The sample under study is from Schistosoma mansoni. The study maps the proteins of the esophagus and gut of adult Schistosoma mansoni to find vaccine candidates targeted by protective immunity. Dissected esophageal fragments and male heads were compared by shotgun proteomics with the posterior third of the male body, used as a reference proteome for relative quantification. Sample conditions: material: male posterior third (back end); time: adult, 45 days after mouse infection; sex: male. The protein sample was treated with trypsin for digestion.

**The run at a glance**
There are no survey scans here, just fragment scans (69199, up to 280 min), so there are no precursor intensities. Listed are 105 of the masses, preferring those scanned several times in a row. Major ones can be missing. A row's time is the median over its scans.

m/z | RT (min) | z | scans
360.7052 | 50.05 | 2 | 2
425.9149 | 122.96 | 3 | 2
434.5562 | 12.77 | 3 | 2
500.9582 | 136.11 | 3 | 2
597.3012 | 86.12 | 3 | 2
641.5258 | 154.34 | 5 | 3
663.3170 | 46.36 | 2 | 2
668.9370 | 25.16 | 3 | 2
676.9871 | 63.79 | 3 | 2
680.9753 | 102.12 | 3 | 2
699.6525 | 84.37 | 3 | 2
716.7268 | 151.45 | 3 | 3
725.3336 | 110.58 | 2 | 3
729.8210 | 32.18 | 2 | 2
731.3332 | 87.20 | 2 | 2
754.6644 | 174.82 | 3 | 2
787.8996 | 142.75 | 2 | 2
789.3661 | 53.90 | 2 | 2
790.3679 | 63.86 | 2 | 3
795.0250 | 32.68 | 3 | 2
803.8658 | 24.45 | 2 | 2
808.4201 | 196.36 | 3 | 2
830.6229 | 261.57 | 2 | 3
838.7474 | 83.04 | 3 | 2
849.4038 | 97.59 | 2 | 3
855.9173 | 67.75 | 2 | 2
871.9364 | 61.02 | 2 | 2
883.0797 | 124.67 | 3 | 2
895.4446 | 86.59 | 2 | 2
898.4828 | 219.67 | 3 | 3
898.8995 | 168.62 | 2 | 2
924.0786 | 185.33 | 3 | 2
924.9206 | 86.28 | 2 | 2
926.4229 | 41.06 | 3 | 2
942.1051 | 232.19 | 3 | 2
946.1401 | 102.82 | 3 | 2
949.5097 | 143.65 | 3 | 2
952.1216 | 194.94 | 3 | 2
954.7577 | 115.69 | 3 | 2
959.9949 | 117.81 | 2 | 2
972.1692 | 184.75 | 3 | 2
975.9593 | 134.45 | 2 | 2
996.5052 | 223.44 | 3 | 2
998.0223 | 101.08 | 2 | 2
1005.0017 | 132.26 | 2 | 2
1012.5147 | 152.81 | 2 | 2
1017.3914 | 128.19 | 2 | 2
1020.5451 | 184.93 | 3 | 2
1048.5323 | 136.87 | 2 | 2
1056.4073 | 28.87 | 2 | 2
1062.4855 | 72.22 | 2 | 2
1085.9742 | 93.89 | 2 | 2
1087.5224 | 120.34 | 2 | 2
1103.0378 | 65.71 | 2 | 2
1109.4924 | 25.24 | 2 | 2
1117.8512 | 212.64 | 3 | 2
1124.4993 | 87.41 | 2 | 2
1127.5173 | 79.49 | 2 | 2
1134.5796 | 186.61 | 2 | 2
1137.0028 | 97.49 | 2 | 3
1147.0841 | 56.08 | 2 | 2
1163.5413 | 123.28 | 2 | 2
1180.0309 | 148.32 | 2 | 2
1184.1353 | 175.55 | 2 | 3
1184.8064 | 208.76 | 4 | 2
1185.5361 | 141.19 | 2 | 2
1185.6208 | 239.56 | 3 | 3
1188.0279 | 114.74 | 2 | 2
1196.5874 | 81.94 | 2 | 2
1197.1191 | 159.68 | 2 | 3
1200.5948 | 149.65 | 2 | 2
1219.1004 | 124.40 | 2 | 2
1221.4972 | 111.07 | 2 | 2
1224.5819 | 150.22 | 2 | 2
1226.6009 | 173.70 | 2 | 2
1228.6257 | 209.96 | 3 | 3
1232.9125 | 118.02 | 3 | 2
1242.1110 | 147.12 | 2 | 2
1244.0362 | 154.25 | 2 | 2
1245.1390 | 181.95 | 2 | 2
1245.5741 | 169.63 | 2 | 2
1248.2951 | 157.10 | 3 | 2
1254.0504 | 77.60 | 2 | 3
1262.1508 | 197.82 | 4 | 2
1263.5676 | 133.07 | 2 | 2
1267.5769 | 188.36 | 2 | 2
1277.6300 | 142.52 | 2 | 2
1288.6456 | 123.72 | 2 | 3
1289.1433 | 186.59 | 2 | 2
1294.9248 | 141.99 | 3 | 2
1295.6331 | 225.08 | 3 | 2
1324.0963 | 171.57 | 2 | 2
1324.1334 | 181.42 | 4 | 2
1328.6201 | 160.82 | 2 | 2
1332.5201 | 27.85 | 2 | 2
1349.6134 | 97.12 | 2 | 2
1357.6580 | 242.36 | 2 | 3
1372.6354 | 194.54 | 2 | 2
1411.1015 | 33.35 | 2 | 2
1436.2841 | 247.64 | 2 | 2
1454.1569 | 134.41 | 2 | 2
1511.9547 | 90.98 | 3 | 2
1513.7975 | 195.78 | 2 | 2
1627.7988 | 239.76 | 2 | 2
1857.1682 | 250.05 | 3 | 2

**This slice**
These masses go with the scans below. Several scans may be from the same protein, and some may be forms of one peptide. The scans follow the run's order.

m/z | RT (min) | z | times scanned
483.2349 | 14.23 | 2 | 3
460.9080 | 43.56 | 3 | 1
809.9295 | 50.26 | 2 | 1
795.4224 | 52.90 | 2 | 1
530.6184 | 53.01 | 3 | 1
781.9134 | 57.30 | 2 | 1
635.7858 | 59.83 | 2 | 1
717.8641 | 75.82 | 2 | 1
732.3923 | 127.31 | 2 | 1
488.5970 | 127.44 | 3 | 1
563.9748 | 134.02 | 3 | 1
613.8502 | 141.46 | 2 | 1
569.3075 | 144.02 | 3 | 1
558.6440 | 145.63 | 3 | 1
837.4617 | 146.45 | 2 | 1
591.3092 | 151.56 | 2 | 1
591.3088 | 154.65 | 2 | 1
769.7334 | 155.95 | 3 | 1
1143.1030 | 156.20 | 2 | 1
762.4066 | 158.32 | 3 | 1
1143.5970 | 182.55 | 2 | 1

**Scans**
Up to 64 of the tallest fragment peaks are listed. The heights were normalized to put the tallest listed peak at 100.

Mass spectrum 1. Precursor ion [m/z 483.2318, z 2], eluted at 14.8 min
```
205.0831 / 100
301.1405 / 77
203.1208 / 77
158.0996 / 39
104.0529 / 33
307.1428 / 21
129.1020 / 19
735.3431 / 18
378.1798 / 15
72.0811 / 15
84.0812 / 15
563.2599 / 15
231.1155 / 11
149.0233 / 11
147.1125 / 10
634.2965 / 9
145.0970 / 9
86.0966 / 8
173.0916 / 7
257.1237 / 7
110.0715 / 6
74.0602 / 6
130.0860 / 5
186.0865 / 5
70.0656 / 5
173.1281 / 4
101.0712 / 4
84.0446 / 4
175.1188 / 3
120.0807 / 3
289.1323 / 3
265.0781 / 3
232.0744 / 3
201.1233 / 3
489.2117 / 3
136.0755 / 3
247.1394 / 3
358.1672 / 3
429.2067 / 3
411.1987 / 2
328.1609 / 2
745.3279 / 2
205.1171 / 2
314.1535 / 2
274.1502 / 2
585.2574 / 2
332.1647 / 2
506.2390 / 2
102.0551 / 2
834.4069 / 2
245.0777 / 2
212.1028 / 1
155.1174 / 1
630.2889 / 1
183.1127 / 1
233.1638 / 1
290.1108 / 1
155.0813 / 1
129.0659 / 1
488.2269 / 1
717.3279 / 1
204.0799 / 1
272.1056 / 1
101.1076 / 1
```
Proposed peptides:
1) MVTAGQAC[Carbamidomethyl]K (high)
Protein: Fructose-bisphosphate aldolase (P53442)
What each peak is: 203.1208 = a2, 104.0529 = M immonium, 307.1428 = y2, 129.1020 = y1-H2O, 735.3431 = y7, 378.1798 = y3, 72.0811 = V immonium, 84.0812 = K-NH3 immonium, 563.2599 = y5, 231.1155 = b2, 147.1125 = y1, 634.2965 = y6, 257.1237 = int(AGQ), 74.0602 = T immonium, 130.0860 = y1-NH3, 101.0712 = Q immonium, 84.0446 = Q-NH3 immonium, 289.1323 = y2-H2O, 489.2117 = y4-NH3, 328.1609 = int(AGQA), 314.1535 = b3-H2O, 332.1647 = b3, 506.2390 = y4, 834.4069 = y8, 488.2269 = y4-H2O, 717.3279 = y7-H2O, 101.1076 = K immonium

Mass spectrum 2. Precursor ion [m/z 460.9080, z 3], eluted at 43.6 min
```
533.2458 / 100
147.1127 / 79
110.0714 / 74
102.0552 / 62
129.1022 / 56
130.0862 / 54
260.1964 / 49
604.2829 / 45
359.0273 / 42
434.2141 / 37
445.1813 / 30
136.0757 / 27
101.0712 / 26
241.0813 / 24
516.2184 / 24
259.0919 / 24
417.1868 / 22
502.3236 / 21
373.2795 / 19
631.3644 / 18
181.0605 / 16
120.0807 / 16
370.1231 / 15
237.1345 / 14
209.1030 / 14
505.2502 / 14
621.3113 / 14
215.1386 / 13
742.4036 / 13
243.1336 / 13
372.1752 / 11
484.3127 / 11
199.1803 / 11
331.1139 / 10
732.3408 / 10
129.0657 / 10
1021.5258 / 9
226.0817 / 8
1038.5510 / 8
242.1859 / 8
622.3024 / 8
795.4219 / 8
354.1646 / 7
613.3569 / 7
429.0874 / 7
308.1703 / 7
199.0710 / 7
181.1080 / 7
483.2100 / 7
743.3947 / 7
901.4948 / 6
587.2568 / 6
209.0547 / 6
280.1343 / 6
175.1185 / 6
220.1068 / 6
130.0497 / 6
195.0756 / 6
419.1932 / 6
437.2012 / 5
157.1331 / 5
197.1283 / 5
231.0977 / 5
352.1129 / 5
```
Proposed peptides:
1) ENVHAAQEELLK (high)
Protein: Fructose-bisphosphate aldolase (P53442)
What each peak is: 533.2458 = b5-H2O, 147.1127 = y1, 110.0714 = H immonium, 102.0552 = a1, 129.1022 = y1-H2O, 130.0862 = y1-NH3, 260.1964 = y2, 604.2829 = b6-H2O, 101.0712 = Q immonium, 241.0813 = int(EE-H2O), 259.0919 = int(EE), 502.3236 = y4, 373.2795 = y3, 631.3644 = y5, 237.1345 = int(VH), 209.1030 = int(HA), 215.1386 = int(EL-CO), 742.4036 = y6-NH3, 243.1336 = int(EL), 372.1752 = int(EEL), 484.3127 = y4-H2O, 732.3408 = b7-H2O, 1021.5258 = y9-NH3, 226.0817 = b2-H2O, 1038.5510 = y9, 242.1859 = y2-H2O, 354.1646 = int(EEL-H2O), 613.3569 = y5-H2O, 308.1703 = int(VHA), 181.1080 = int(HA-CO), 901.4948 = y8, 231.0977 = int(EE-CO)

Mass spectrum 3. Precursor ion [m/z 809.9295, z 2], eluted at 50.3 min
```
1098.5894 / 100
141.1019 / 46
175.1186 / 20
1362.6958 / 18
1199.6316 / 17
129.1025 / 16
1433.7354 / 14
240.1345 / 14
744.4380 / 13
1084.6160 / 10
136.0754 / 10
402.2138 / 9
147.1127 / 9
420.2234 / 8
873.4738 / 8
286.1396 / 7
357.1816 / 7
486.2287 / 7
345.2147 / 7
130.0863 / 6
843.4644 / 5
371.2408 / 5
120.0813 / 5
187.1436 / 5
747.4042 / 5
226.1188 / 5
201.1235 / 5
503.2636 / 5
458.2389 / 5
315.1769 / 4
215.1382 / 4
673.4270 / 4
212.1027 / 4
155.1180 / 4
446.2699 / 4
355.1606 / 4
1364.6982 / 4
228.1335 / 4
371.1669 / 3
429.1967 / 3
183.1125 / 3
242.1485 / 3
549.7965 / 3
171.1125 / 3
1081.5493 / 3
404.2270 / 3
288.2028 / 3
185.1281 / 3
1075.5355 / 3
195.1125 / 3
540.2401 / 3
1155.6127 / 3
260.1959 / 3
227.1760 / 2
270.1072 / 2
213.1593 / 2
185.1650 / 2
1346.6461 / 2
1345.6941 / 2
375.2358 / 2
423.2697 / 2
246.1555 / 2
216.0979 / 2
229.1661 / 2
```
Proposed peptides:
1) [Carbamidomethyl]-KAYTPQENALATVR (fairly high)
Protein: Fructose-bisphosphate aldolase (P53442)
What each peak is: 1098.5894 = y10, 175.1186 = y1, 1362.6958 = y12, 1199.6316 = y11, 1433.7354 = y13, 240.1345 = b2-NH3, 744.4380 = y7, 136.0754 = Y immonium, 402.2138 = b3-H2O, 420.2234 = b3, 873.4738 = y8, 486.2287 = b8-H2O 2+, 226.1188 = int(PQ), 201.1235 = int(TV), 503.2636 = b4-H2O, 446.2699 = y4, 355.1606 = int(PQE), 183.1125 = int(TV-H2O), 549.7965 = y10 2+, 1081.5493 = y10-NH3, 185.1281 = int(AL), 540.2401 = int(PQENA), 1345.6941 = b12, 375.2358 = y3, 229.1661 = a2

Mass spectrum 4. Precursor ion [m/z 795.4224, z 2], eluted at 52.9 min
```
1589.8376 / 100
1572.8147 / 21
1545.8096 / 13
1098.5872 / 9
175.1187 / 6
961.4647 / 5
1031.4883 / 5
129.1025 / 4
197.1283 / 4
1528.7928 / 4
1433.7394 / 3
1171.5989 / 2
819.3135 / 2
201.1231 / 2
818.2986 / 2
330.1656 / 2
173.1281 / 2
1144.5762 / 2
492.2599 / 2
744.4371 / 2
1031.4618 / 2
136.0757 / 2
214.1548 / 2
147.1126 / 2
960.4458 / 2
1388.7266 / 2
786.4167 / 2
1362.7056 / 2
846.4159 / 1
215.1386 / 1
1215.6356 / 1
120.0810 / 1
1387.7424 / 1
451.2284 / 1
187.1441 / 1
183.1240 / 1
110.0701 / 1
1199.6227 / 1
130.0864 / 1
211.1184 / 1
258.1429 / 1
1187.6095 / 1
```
Against scan 3, this peptide measures about 29.01 Da lighter. Recurring here: that scan's y1, y7, y10, y11, y12 and y13.
Proposed peptides:
1) K[Formyl]AYTPQENALATVR (medium)
2) [Formyl]-KAYTPQENALATVR (very low)
Too few site-determining ions to place the modification firmly.
Protein: Fructose-bisphosphate aldolase (P53442)
What each peak is (top candidate): 1589.8376 = p, 1098.5872 = y10, 175.1187 = y1, 1031.4883 = b9, 129.1025 = a1, 1433.7394 = y13, 1144.5762 = b10, 492.2599 = y9-H2O 2+, 744.4371 = y7, 136.0757 = Y immonium, 960.4458 = b8, 786.4167 = p-H2O 2+, 1362.7056 = y12, 846.4159 = b7, 1199.6227 = y11

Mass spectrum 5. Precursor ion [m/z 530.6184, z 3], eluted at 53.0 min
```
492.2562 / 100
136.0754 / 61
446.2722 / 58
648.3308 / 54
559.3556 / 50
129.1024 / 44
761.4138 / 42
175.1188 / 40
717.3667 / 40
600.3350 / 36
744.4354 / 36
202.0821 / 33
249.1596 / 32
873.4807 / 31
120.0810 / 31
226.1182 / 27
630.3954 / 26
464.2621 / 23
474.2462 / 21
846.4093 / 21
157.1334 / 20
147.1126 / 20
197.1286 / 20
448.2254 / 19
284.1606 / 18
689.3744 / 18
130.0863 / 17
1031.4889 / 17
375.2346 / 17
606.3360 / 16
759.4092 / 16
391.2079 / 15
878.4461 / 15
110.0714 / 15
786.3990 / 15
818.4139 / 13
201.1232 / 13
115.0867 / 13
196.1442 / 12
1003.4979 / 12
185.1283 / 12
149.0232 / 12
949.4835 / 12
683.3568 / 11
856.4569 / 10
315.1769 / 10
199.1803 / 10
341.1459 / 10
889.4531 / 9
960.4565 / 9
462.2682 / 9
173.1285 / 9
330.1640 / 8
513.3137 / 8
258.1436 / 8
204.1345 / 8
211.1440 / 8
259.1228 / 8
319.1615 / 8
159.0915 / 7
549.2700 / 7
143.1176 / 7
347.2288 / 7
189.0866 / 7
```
Against scan 3, the neutral mass is about 29.01 Da lighter. The peaks in common include scan 3's y1, y3, y4, y7 and y8.
Proposed peptides:
1) KAYT[Formyl]PQENALATVR (low)
Protein: Fructose-bisphosphate aldolase (P53442), if the peptide is right
What each peak is: 136.0754 = Y immonium, 446.2722 = y4, 559.3556 = y5, 175.1188 = y1, 717.3667 = b6, 744.4354 = y7, 873.4807 = y8, 630.3954 = y6, 846.4093 = b7, 1031.4889 = b9, 375.2346 = y3, 856.4569 = y8-NH3, 960.4565 = b8

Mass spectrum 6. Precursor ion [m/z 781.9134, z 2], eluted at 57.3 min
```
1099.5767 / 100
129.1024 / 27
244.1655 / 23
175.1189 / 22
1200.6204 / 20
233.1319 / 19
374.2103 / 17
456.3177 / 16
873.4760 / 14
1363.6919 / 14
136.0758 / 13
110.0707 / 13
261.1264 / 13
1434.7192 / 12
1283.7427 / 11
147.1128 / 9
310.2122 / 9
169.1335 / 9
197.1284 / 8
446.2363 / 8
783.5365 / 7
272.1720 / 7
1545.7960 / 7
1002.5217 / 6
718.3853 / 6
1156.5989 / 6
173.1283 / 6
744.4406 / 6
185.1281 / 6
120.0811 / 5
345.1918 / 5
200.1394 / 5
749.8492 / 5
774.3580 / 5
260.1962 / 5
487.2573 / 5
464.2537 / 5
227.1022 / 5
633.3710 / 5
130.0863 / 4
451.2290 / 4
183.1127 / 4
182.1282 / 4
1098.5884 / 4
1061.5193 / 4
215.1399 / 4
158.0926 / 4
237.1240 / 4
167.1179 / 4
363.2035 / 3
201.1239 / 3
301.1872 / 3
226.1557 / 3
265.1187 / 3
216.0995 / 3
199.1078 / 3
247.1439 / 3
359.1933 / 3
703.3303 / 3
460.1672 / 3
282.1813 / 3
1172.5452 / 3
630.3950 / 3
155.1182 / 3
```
Relative to scan 3, the neutral mass is about 56.03 Da lighter. Shared peaks include that scan's y1, y7 and y8.
Proposed peptides:
1) KAYTPQ[Deamidated]ENALATVR (high)
Protein: Fructose-bisphosphate aldolase (P53442)
What each peak is: 1099.5767 = y10, 175.1189 = y1, 1200.6204 = y11, 873.4760 = y8, 1363.6919 = y12, 136.0758 = Y immonium, 1434.7192 = y13, 446.2363 = b4-H2O, 1002.5217 = y9, 173.1283 = int(TV-CO), 744.4406 = y7, 185.1281 = int(AL), 345.1918 = b3-H2O, 200.1394 = b2, 464.2537 = b4, 227.1022 = int(PQ[Deamidated]), 183.1127 = b2-NH3, 182.1282 = b2-H2O, 158.0926 = y1-NH3, 237.1240 = int(YT-CO), 363.2035 = b3, 201.1239 = int(TV), 265.1187 = int(YT), 199.1078 = int(TP), 630.3950 = y6

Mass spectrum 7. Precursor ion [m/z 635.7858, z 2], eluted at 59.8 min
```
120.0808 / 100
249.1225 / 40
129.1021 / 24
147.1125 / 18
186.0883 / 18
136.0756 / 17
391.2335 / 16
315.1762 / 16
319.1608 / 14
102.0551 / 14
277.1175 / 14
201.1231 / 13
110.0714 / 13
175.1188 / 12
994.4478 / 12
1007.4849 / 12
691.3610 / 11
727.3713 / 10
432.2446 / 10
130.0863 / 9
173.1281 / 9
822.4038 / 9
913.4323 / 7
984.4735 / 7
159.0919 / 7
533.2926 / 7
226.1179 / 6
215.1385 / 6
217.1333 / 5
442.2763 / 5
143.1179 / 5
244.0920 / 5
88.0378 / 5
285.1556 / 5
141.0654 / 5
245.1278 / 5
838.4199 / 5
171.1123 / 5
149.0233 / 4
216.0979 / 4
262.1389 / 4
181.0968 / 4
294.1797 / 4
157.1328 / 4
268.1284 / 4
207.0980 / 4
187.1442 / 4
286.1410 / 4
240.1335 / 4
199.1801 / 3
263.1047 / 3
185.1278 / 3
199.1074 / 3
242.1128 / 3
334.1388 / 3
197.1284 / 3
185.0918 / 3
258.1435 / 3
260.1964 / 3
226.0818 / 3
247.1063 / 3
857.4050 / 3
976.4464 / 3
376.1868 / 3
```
Proposed peptides:
1) FEGN[Deamidated]MGTTLGDK (high)
Protein: Fructose-bisphosphate aldolase (P53442)
What each peak is: 120.0808 = F immonium, 249.1225 = a2, 129.1021 = y1-H2O, 147.1125 = y1, 319.1608 = y3, 102.0551 = E immonium, 277.1175 = b2, 994.4478 = y10, 691.3610 = y7, 432.2446 = y4, 130.0863 = y1-NH3, 822.4038 = y8, 533.2926 = y5, 215.1385 = int(TL), 143.1179 = int(LG-CO), 88.0378 = D immonium, 171.1123 = int(LG), 262.1389 = y2, 187.1442 = int(TL-CO), 286.1410 = int(LGD), 334.1388 = b3, 197.1284 = int(TL-H2O), 976.4464 = y10-H2O

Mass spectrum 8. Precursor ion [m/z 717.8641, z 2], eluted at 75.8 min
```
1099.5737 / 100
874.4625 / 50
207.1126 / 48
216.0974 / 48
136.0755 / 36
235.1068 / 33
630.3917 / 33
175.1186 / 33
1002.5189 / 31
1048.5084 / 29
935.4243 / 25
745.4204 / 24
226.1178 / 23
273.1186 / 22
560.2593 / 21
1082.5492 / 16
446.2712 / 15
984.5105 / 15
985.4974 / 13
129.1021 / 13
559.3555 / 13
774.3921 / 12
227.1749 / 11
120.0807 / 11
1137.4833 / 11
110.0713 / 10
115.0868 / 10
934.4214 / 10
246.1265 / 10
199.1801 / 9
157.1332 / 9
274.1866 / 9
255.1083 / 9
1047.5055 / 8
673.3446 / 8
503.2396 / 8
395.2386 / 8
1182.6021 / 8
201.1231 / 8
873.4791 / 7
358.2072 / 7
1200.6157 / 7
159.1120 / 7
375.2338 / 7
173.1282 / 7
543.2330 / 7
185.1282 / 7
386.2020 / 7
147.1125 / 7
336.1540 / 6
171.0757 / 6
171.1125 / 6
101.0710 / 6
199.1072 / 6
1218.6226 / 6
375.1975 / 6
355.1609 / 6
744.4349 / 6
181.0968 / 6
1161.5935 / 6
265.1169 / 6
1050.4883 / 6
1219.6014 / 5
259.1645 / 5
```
Relative to scan 6, the neutral mass is about 128.10 Da lighter. Shared peaks include that scan's y1, y6, y9, y10 and y11. Shifted by that mass: that scan's b3 to 235.1068 (b2 here), b4 to 336.1540 (b3 here).
Proposed peptides:
1) AYTPQEN[Deamidated]ALATVR (high)
Protein: Fructose-bisphosphate aldolase (P53442)
What each peak is: 1099.5737 = y10, 874.4625 = y8, 207.1126 = a2, 136.0755 = Y immonium, 235.1068 = b2, 630.3917 = y6, 175.1186 = y1, 1002.5189 = y9, 745.4204 = y7, 226.1178 = int(PQ), 1082.5492 = y10-NH3, 446.2712 = y4, 984.5105 = y9-H2O, 985.4974 = y9-NH3, 559.3555 = y5, 157.1332 = int(AL-CO), 274.1866 = y2, 673.3446 = y12-H2O 2+, 1182.6021 = y11-H2O, 201.1231 = int(TV), 358.2072 = y3-NH3, 1200.6157 = y11, 375.2338 = y3, 173.1282 = int(TV-CO), 185.1282 = int(AL), 336.1540 = b3, 171.1125 = int(TP-CO), 101.0710 = Q immonium, 199.1072 = int(TP), 355.1609 = int(PQE), 181.0968 = int(TP-H2O), 265.1169 = int(YT)

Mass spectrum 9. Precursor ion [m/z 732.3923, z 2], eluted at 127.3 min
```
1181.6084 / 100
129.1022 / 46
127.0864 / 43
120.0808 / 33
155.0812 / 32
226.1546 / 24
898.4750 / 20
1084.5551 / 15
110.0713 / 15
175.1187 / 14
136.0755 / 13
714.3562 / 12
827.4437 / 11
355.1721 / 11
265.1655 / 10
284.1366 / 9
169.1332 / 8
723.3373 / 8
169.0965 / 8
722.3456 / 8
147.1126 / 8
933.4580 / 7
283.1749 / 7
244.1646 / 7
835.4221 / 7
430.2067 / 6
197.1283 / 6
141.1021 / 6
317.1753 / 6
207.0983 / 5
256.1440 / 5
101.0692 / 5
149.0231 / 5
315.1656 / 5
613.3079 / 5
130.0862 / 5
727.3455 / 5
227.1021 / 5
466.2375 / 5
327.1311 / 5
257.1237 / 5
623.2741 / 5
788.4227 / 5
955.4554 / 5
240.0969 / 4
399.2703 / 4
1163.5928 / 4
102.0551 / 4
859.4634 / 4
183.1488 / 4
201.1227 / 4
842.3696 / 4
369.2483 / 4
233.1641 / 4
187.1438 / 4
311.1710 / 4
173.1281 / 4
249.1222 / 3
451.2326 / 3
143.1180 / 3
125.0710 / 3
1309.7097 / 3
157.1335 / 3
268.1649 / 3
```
Proposed peptides:
1) GPKPWALTFSFGR (high)
Protein: Fructose-bisphosphate aldolase (P53442)
What each peak is: 1181.6084 = y10, 127.0864 = a2, 120.0808 = F immonium, 155.0812 = b2, 226.1546 = int(PK), 898.4750 = y8, 1084.5551 = y9, 175.1187 = y1, 714.3562 = y6, 827.4437 = y7, 265.1655 = b3-H2O, 284.1366 = int(PW), 283.1749 = b3, 256.1440 = int(PW-CO), 613.3079 = y5, 466.2375 = y4, 1163.5928 = y10-H2O, 249.1222 = int(TF), 1309.7097 = y11

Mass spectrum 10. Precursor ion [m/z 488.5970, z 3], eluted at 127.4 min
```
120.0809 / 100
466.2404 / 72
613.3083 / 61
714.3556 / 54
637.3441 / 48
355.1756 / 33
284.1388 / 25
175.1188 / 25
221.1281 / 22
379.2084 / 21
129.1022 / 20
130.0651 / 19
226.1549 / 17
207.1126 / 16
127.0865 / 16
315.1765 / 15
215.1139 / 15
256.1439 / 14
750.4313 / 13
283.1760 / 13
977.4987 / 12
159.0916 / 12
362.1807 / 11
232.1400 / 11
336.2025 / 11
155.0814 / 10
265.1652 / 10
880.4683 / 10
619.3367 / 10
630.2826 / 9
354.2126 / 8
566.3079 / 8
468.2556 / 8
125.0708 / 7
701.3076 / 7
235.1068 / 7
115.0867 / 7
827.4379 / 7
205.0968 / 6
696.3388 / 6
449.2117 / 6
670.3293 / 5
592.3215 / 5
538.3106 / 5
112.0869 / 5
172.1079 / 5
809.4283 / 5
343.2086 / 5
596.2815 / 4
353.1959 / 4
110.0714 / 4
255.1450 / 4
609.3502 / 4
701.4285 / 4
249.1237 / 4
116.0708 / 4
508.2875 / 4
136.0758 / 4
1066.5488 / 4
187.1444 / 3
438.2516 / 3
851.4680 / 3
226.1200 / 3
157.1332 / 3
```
Same neutral mass as scan 9, in a different charge state and at about the same time. The peaks in common include scan 9's b2, b3, y1, y4, y5, y6 and y7.
Proposed peptides:
1) GPKPWALTFSFGR (high)
Protein: Fructose-bisphosphate aldolase (P53442)
What each peak is: 120.0809 = F immonium, 466.2404 = y4, 613.3083 = y5, 714.3556 = y6, 637.3441 = b6, 355.1756 = int(PWA), 284.1388 = int(PW), 175.1188 = y1, 221.1281 = int(TF-CO), 379.2084 = y3, 226.1549 = int(PK), 207.1126 = int(FS-CO), 127.0865 = a2, 215.1139 = y2-NH3, 256.1439 = int(PW-CO), 750.4313 = b7, 283.1760 = b3, 159.0916 = W immonium, 362.1807 = y3-NH3, 232.1400 = y2, 155.0814 = b2, 265.1652 = b3-H2O, 880.4683 = y8-H2O, 619.3367 = b6-H2O, 566.3079 = b5, 235.1068 = int(FS), 827.4379 = y7, 205.0968 = int(FG), 696.3388 = y6-H2O, 449.2117 = y4-NH3, 538.3106 = a5, 112.0869 = R-NH3 immonium, 809.4283 = y7-H2O, 596.2815 = y5-NH3, 609.3502 = a6, 249.1237 = int(TF), 1066.5488 = y9-H2O, 851.4680 = b8

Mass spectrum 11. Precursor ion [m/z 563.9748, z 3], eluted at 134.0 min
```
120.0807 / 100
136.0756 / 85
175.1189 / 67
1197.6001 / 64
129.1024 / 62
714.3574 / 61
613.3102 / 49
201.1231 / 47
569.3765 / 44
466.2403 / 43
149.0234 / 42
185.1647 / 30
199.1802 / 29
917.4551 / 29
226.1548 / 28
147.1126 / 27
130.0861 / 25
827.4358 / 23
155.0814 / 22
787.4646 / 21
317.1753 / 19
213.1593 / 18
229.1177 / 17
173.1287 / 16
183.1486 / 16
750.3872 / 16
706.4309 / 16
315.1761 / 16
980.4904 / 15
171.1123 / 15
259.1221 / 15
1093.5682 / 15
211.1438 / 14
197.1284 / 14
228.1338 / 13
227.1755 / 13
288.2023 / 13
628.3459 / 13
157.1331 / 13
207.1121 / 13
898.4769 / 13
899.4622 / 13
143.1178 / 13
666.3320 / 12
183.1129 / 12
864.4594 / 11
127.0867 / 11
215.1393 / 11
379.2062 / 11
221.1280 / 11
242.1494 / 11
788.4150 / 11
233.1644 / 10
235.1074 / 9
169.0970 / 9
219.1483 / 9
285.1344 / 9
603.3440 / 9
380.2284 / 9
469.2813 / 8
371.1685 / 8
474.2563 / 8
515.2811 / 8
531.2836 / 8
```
Against scan 9, this peptide measures about 226.13 Da heavier. Recurring here: scan 9's y1, y4, y5, y6, y7 and y8.
Proposed peptides:
1) IPGPKP[Oxidation]WALTFSFGR (low)
2) IPGPKPW[Oxidation]ALTFSFGR (very low)
Too few site-determining ions to place the modification firmly.
Protein: Fructose-bisphosphate aldolase (P53442), if the peptide is right
What each peak is (top candidate): 120.0807 = F immonium, 175.1189 = y1, 1197.6001 = y10, 714.3574 = y6, 613.3102 = y5, 466.2403 = y4, 827.4358 = y7, 183.1486 = a2, 211.1438 = b2, 898.4769 = y8, 379.2062 = y3, 380.2284 = int(PGPK), 371.1685 = int(P[Oxidation]WA)

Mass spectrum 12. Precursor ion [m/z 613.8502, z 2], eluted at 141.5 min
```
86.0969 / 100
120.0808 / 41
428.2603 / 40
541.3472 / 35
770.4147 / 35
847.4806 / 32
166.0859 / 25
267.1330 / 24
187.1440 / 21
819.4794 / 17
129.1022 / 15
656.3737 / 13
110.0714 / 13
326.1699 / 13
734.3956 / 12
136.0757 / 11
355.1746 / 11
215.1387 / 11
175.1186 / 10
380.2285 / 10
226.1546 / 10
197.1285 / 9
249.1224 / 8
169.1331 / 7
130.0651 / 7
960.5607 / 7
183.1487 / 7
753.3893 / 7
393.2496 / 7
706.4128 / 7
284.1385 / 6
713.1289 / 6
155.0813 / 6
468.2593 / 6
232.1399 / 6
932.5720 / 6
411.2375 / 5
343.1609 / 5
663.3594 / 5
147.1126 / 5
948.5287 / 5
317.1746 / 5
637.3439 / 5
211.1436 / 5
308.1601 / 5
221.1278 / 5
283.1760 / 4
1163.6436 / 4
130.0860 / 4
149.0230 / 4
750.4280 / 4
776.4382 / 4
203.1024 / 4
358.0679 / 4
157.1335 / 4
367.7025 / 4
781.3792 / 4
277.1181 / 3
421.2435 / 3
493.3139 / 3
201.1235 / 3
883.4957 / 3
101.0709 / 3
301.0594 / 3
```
Proposed peptides:
1) IPGPKPWALTF (fairly high)
Protein: Fructose-bisphosphate aldolase (P53442)
What each peak is: 86.0969 = L/I immonium, 120.0808 = F immonium, 847.4806 = b8, 166.0859 = y1, 267.1330 = y2, 734.3956 = y6, 355.1746 = int(PWA), 380.2285 = int(PGPK), 249.1224 = y2-H2O, 960.5607 = b9, 183.1487 = a2, 468.2593 = int(PWAL), 932.5720 = a9, 663.3594 = int(PGPKPW), 637.3439 = y5, 211.1436 = b2, 283.1760 = int(GPK), 776.4382 = b7, 493.3139 = b5

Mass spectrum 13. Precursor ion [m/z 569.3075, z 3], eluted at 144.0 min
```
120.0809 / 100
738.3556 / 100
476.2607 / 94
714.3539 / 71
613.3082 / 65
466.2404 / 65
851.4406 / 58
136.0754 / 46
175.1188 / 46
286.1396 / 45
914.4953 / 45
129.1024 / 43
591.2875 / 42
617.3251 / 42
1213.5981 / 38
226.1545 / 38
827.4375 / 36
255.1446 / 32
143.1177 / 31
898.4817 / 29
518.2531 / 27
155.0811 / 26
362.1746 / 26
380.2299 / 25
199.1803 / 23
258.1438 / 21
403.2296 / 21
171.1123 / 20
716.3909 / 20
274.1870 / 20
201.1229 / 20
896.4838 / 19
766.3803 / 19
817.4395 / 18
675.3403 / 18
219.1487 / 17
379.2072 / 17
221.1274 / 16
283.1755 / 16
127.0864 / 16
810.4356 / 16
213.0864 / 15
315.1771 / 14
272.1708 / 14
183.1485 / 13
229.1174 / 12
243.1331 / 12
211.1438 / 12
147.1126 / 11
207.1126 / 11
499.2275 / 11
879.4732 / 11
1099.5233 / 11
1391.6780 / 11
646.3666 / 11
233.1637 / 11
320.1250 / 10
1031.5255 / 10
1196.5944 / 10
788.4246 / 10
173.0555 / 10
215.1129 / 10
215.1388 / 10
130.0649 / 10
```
Against scan 9, the neutral mass is about 242.13 Da heavier. Shared peaks include that scan's y1, y4, y5, y6, y7 and y8.
Proposed peptides:
1) IPGPKPW[Dioxidation]ALTFSFGR (fairly high)
Protein: Fructose-bisphosphate aldolase (P53442)
What each peak is: 120.0809 = F immonium, 714.3539 = y6, 613.3082 = y5, 466.2404 = y4, 175.1188 = y1, 1213.5981 = y10, 827.4375 = y7, 898.4817 = y8, 380.2299 = int(PGPK), 379.2072 = y3, 283.1755 = int(GPK), 183.1485 = a2, 211.1438 = b2, 879.4732 = b8, 1099.5233 = y9-NH3, 215.1129 = y2-NH3

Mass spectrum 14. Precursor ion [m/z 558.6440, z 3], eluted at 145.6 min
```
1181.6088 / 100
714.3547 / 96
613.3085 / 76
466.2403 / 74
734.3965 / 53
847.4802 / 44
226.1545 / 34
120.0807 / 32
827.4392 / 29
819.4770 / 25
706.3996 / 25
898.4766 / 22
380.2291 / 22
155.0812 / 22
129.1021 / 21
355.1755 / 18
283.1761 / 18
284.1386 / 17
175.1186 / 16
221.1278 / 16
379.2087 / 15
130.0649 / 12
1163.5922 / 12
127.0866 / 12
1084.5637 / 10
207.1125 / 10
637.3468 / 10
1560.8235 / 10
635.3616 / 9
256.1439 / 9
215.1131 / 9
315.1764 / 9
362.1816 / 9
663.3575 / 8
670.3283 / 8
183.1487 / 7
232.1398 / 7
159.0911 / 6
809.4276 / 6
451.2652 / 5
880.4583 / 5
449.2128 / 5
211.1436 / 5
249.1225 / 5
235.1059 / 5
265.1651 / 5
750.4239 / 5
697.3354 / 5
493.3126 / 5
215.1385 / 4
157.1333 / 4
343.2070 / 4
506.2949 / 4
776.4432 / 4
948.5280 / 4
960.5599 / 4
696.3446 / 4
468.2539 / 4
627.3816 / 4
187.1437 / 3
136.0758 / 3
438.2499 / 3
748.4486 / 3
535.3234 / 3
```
Relative to scan 13, this peptide measures about 31.99 Da lighter. Recurring here: that scan's b2, y1, y3, y4, y5, y6, y7 and y8. Shifted by that mass: scan 13's b8 to 847.4802, y10 to 1181.6088.
Proposed peptides:
1) IPGPKPWALTFSFGR (high)
Protein: Fructose-bisphosphate aldolase (P53442)
What each peak is: 1181.6088 = y10, 714.3547 = y6, 613.3085 = y5, 466.2403 = y4, 847.4802 = b8, 226.1545 = int(PK), 120.0807 = F immonium, 827.4392 = y7, 898.4766 = y8, 380.2291 = int(PGPK), 155.0812 = int(PG), 355.1755 = int(PWA), 283.1761 = int(GPK), 284.1386 = int(PW), 175.1186 = y1, 221.1278 = int(TF-CO), 379.2087 = y3, 1163.5922 = y10-H2O, 127.0866 = int(PG-CO), 1084.5637 = y9, 207.1125 = int(FS-CO), 1560.8235 = y14, 256.1439 = int(PW-CO), 215.1131 = y2-NH3, 362.1816 = y3-NH3, 663.3575 = int(PGPKPW), 183.1487 = a2, 232.1398 = y2, 159.0911 = W immonium, 809.4276 = y7-H2O, 880.4583 = y8-H2O, 449.2128 = y4-NH3, 211.1436 = b2, 249.1225 = int(TF), 235.1059 = int(FS), 697.3354 = y6-NH3, 493.3126 = b5, 215.1385 = int(LT), 776.4432 = b7, 960.5599 = b9, 696.3446 = y6-H2O, 187.1437 = int(LT-CO), 748.4486 = a7

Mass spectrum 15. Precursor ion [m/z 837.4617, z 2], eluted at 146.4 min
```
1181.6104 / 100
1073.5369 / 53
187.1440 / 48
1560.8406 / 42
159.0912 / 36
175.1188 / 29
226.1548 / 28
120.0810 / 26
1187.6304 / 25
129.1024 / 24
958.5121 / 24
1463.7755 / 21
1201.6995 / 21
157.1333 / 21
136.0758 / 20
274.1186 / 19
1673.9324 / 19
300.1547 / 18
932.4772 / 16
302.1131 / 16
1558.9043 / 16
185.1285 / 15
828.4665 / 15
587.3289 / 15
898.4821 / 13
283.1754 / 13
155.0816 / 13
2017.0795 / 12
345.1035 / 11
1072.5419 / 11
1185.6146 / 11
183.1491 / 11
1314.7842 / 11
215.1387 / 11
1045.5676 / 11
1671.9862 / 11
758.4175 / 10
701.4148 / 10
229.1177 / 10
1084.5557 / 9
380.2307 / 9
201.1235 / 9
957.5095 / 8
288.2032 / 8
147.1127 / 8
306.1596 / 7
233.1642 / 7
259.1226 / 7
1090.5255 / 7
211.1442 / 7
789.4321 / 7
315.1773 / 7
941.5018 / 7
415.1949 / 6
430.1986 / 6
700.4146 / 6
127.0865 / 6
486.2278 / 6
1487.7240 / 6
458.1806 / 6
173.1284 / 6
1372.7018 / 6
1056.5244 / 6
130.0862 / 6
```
The same neutral mass as scan 14, at another charge. Shared peaks include scan 14's b2, y1, y8, y9, y10 and y14.
Proposed peptides:
1) IPGPKPWALTFSFGR (fairly high)
Protein: Fructose-bisphosphate aldolase (P53442)
What each peak is: 1181.6104 = y10, 1560.8406 = y14, 159.0912 = W immonium, 175.1188 = y1, 120.0810 = F immonium, 1463.7755 = y13, 828.4665 = p-H2O 2+, 898.4821 = y8, 283.1754 = int(GPK), 183.1491 = a2, 1084.5557 = y9, 380.2307 = int(PGPK), 211.1442 = b2
Probably mixed in: AIDWLDEQINANIR, charge 2, m/z 835.93; its peaks: 185.1285 = b2, 288.2032 = y2, 300.1547 = b3, 587.3289 = y5, 700.4146 = y6, 957.5095 = y8, 1072.5419 = y9, 1185.6146 = y10

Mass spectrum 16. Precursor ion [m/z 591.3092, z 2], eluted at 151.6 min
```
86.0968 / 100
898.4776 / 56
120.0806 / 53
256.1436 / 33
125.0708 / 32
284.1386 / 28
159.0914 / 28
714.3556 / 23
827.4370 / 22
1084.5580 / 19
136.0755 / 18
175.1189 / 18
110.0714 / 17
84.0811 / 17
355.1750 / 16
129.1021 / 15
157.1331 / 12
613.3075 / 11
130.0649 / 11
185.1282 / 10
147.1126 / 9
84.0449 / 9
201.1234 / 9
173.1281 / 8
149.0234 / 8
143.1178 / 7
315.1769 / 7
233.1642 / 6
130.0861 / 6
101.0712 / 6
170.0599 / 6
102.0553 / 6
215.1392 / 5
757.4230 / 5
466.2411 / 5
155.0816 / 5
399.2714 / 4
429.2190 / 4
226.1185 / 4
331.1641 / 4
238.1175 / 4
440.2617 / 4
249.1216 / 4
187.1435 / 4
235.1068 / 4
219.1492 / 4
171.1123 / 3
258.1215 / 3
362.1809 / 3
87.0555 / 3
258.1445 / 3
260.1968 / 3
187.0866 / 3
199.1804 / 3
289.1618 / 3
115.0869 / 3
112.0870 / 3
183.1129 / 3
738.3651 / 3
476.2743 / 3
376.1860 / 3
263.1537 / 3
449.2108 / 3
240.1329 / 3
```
Compared with scan 10, this peptide measures about 282.17 Da lighter. The peaks in common include that scan's y1, y4, y5, y6 and y7. Shifted by that mass: that scan's b5 to 284.1386 (b2 here), b6 to 355.1750 (b3 here).
Proposed peptides:
1) PWALTFSFGR (high)
Protein: Fructose-bisphosphate aldolase (P53442)
What each peak is: 86.0968 = L/I immonium, 898.4776 = y8, 120.0806 = F immonium, 256.1436 = a2, 284.1386 = b2, 159.0914 = W immonium, 714.3556 = y6, 827.4370 = y7, 1084.5580 = y9, 175.1189 = y1, 355.1750 = b3, 157.1331 = int(AL-CO), 613.3075 = y5, 185.1282 = int(AL), 215.1392 = int(LT), 466.2411 = y4, 249.1216 = int(TF), 187.1435 = int(LT-CO), 235.1068 = int(FS), 258.1215 = int(WA), 362.1809 = y3-NH3, 112.0870 = R-NH3 immonium, 449.2108 = y4-NH3

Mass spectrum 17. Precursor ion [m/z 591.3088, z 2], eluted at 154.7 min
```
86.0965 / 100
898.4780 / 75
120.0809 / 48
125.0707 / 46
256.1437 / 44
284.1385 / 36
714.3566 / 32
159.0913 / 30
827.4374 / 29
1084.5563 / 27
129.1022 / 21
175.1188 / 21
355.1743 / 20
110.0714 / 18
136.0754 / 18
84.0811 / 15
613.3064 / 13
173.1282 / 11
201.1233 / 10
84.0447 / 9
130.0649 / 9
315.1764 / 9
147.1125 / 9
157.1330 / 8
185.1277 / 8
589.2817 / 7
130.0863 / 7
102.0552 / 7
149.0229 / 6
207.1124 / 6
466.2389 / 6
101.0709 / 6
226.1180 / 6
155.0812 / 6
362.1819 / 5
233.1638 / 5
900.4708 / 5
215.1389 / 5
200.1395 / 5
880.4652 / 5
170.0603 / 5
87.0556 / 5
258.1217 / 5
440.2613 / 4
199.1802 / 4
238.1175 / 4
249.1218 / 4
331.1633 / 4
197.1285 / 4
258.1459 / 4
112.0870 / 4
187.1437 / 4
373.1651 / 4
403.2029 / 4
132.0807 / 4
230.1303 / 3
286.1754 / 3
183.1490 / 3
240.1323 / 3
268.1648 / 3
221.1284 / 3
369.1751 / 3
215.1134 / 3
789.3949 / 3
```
The same precursor as scan 16, but 3 min later. The peaks in common include scan 16's b3, y1, y4, y5, y6, y7, y8 and y9.
Proposed peptides:
1) PWALTFSFGR (high)
Protein: Fructose-bisphosphate aldolase (P53442)
What each peak is: 86.0965 = L/I immonium, 898.4780 = y8, 120.0809 = F immonium, 256.1437 = a2, 284.1385 = b2, 714.3566 = y6, 159.0913 = W immonium, 827.4374 = y7, 1084.5563 = y9, 175.1188 = y1, 355.1743 = b3, 613.3064 = y5, 157.1330 = int(AL-CO), 185.1277 = int(AL), 466.2389 = y4, 362.1819 = y3-NH3, 215.1389 = int(LT), 880.4652 = y8-H2O, 258.1217 = int(WA), 249.1218 = int(TF), 197.1285 = int(LT-H2O), 112.0870 = R-NH3 immonium, 187.1437 = int(LT-CO), 230.1303 = int(WA-CO), 286.1754 = int(ALT), 268.1648 = int(ALT-H2O), 221.1284 = int(TF-CO), 215.1134 = y2-NH3

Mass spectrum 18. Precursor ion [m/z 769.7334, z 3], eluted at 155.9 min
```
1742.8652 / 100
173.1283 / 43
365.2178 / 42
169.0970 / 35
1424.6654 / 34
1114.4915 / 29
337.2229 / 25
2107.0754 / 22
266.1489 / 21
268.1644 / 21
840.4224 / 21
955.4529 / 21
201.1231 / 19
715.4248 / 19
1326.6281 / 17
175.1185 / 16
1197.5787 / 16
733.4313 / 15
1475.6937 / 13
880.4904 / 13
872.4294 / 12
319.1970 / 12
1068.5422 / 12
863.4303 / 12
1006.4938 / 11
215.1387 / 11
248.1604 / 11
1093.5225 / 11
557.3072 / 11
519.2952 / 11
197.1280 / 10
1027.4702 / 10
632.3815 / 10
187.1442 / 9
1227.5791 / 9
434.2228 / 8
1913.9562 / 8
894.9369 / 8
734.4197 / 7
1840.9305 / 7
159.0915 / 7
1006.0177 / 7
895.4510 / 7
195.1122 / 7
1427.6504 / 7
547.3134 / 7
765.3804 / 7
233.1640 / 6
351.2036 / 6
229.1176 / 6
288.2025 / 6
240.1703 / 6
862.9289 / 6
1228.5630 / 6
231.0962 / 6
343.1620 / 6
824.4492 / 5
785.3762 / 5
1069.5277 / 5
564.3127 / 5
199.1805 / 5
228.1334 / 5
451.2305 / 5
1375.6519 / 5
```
Proposed peptides:
1) TVPPAVPGITFLSGGQSELDATK and a sodium ion in place of a proton (+21.982 Da), position not fixed by the fragments (fairly high)
Protein: Fructose-bisphosphate aldolase (P53442)
What each peak is: 1742.8652 = y17, 173.1283 = a2, 365.2178 = int(VPPA), 1114.4915 = y11, 2107.0754 = y21, 266.1489 = int(PPA), 268.1644 = int(PAV), 201.1231 = b2, 1475.6937 = y14, 319.1970 = y3, 863.4303 = y17-NH3 2+, 248.1604 = y2, 519.2952 = int(PPAVPG), 1027.4702 = y10, 1227.5791 = y12, 434.2228 = y4, 547.3134 = y5, 862.9289 = y17-H2O 2+, 785.3762 = y7

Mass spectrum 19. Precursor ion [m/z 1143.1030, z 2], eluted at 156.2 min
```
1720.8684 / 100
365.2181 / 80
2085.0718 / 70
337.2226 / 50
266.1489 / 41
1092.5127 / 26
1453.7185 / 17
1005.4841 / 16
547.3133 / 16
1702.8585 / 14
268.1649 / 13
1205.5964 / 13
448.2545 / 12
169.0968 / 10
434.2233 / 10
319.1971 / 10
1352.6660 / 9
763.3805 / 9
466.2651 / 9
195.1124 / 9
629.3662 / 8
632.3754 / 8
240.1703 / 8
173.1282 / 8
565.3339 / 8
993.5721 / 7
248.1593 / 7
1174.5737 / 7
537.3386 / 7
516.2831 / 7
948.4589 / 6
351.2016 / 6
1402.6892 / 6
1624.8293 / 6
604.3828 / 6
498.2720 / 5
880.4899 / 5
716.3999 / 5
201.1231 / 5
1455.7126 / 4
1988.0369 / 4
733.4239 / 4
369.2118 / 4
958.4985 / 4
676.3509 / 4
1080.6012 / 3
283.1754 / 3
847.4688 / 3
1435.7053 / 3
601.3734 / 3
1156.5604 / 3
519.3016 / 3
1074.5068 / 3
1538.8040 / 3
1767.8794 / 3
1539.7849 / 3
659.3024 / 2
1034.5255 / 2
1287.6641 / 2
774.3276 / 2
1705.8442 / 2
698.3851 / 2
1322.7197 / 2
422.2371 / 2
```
Compared with scan 18, the neutral mass is about 21.99 Da lighter. Recurring here: that scan's b2, y2, y3, y4 and y5. Moved by the same mass: that scan's y7 to 763.3805, y10 to 1005.4841, y11 to 1092.5127, y12 to 1205.5964, y14 to 1453.7185.
Proposed peptides:
1) TVPPAVPGITFLSGGQSELDATK (high)
Protein: Fructose-bisphosphate aldolase (P53442)
What each peak is: 1720.8684 = y17, 365.2181 = int(VPPA), 2085.0718 = y21, 266.1489 = int(PPA), 1092.5127 = y11, 1453.7185 = y14, 1005.4841 = y10, 547.3133 = y5, 1702.8585 = y17-H2O, 268.1649 = int(PAV), 1205.5964 = y12, 448.2545 = b5-H2O, 169.0968 = int(PA), 434.2233 = y4, 319.1971 = y3, 1352.6660 = y13, 763.3805 = y7, 466.2651 = b5, 195.1124 = int(PP), 629.3662 = int(PGITFL), 173.1282 = a2, 565.3339 = b6, 248.1593 = y2, 537.3386 = a6, 516.2831 = int(PGITF), 948.4589 = y9, 201.1231 = b2, 1988.0369 = y20, 369.2118 = int(PGIT), 676.3509 = y6, 1080.6012 = b11, 1435.7053 = y14-H2O, 1074.5068 = y11-H2O, 1034.5255 = y21-NH3 2+, 422.2371 = int(PAVPG)

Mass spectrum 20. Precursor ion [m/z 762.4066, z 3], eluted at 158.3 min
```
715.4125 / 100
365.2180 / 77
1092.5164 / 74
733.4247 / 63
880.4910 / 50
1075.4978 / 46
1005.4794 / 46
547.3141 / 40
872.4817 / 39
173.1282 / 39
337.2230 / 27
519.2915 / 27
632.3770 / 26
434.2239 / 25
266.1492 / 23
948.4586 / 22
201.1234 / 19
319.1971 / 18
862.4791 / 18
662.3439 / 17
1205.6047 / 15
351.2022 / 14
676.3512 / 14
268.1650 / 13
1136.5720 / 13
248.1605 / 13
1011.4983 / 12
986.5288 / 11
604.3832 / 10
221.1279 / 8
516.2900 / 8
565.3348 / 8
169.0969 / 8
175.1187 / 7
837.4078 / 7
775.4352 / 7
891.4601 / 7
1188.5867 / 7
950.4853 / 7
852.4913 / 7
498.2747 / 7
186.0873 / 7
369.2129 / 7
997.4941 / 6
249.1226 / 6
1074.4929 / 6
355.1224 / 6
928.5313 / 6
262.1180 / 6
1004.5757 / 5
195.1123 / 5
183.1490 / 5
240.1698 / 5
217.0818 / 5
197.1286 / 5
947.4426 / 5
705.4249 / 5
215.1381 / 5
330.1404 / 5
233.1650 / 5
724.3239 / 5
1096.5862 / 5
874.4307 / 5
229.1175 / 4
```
The same neutral mass as scan 19, in a different charge state, but 2 min later. Recurring here: that scan's y3, y4, y5, y6, y9, y10, y11 and y12.
Proposed peptides:
1) TVPPAVPGITFLSGGQSELDATK (fairly high)
2) TVPAPVPGITFLSGGQSELDATK (very low)
The order of two neighbouring residues is in doubt.
Protein: Fructose-bisphosphate aldolase (P53442)
What each peak is (top candidate): 365.2180 = int(VPPA), 1092.5164 = y11, 1075.4978 = y11-NH3, 1005.4794 = y10, 547.3141 = y5, 173.1282 = a2, 519.2915 = int(PPAVPG), 434.2239 = y4, 266.1492 = int(PPA), 948.4586 = y9, 201.1234 = b2, 319.1971 = y3, 1205.6047 = y12, 676.3512 = y6, 268.1650 = int(PAV), 248.1605 = y2, 565.3348 = b6, 369.2129 = int(PGIT), 330.1404 = int(SGGQ)

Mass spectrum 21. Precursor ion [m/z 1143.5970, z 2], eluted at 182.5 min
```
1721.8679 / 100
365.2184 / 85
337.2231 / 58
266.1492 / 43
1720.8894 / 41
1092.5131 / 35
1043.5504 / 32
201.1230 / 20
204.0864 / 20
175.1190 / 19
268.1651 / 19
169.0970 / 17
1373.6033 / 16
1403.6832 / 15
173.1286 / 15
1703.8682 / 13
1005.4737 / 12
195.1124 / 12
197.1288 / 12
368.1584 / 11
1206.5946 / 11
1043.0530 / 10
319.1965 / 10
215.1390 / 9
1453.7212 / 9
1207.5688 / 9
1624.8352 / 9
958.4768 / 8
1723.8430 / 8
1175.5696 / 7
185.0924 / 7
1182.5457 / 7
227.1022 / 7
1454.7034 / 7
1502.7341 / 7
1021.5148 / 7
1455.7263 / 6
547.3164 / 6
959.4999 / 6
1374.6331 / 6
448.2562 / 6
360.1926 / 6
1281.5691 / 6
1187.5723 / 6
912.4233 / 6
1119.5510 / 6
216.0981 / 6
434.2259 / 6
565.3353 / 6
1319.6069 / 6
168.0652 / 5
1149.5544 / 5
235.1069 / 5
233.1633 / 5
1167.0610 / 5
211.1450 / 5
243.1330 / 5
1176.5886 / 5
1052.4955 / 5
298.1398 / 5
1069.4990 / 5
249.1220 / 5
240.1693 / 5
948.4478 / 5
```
Proposed peptides:
1) TVPPAVPGITFLSGGQSELDATK at M+1 (very low)
Protein: Fructose-bisphosphate aldolase (P53442), if the peptide is right
What each peak is: 1721.8679 = b18-NH3, 365.2184 = int(VPPA), 266.1492 = int(PPA), 1720.8894 = y17, 1092.5131 = y11, 1043.5504 = y21 2+ isotope, 201.1230 = b2, 268.1651 = int(PAV), 173.1286 = a2, 1703.8682 = y17-NH3, 1005.4737 = y10, 1043.0530 = y21 2+, 319.1965 = y3, 1453.7212 = y14, 547.3164 = y5, 448.2562 = b5-H2O, 1187.5723 = y12-H2O, 434.2259 = y4, 565.3353 = b6, 948.4478 = y9

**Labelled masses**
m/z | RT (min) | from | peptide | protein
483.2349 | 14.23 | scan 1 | MVTAGQAC[Carbamidomethyl]K | Fructose-bisphosphate aldolase (P53442)
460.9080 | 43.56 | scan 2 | ENVHAAQEELLK | Fructose-bisphosphate aldolase (P53442)
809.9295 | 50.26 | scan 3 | [Carbamidomethyl]-KAYTPQENALATVR | Fructose-bisphosphate aldolase (P53442)
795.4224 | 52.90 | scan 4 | K[Formyl]AYTPQENALATVR (site uncertain) | Fructose-bisphosphate aldolase (P53442)
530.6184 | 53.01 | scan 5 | KAYT[Formyl]PQENALATVR (uncertain) | Fructose-bisphosphate aldolase (P53442), if the peptide is right
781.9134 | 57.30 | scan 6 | KAYTPQ[Deamidated]ENALATVR | Fructose-bisphosphate aldolase (P53442)
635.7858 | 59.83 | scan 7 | FEGN[Deamidated]MGTTLGDK | Fructose-bisphosphate aldolase (P53442)
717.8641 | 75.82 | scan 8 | AYTPQEN[Deamidated]ALATVR | Fructose-bisphosphate aldolase (P53442)
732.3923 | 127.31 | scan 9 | GPKPWALTFSFGR | Fructose-bisphosphate aldolase (P53442)
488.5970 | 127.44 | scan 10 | GPKPWALTFSFGR | Fructose-bisphosphate aldolase (P53442)
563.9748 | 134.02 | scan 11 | IPGPKP[Oxidation]WALTFSFGR (uncertain) | Fructose-bisphosphate aldolase (P53442), if the peptide is right
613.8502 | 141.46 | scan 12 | IPGPKPWALTF | Fructose-bisphosphate aldolase (P53442)
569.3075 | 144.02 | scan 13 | IPGPKPW[Dioxidation]ALTFSFGR | Fructose-bisphosphate aldolase (P53442)
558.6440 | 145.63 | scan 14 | IPGPKPWALTFSFGR | Fructose-bisphosphate aldolase (P53442)
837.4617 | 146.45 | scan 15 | IPGPKPWALTFSFGR | Fructose-bisphosphate aldolase (P53442)
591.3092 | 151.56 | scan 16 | PWALTFSFGR | Fructose-bisphosphate aldolase (P53442)
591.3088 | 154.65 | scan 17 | PWALTFSFGR | Fructose-bisphosphate aldolase (P53442)
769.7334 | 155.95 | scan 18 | TVPPAVPGITFLSGGQSELDATK, carrying a sodium ion in place of a proton (+21.982 Da) at an undetermined site | Fructose-bisphosphate aldolase (P53442)
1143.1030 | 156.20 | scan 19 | TVPPAVPGITFLSGGQSELDATK | Fructose-bisphosphate aldolase (P53442)
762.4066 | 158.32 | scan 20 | TVPPAVPGITFLSGGQSELDATK | Fructose-bisphosphate aldolase (P53442)
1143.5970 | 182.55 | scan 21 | TVPPAVPGITFLSGGQSELDATK at M+1 (only a guess) | Fructose-bisphosphate aldolase (P53442), if the peptide is right

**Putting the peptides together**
- Scans 1, 2, 3, 4, 6, 7, 8, 9, 10, 12, 13, 14, 15, 16, 17, 18, 19 and 20: 10 peptides of Fructose-bisphosphate aldolase (P53442). These scans cover residues 233-255, 260-282, 290-304, 319-330 and 343-354 of its 363 residues. Scans 5, 11 and 21 may belong here too.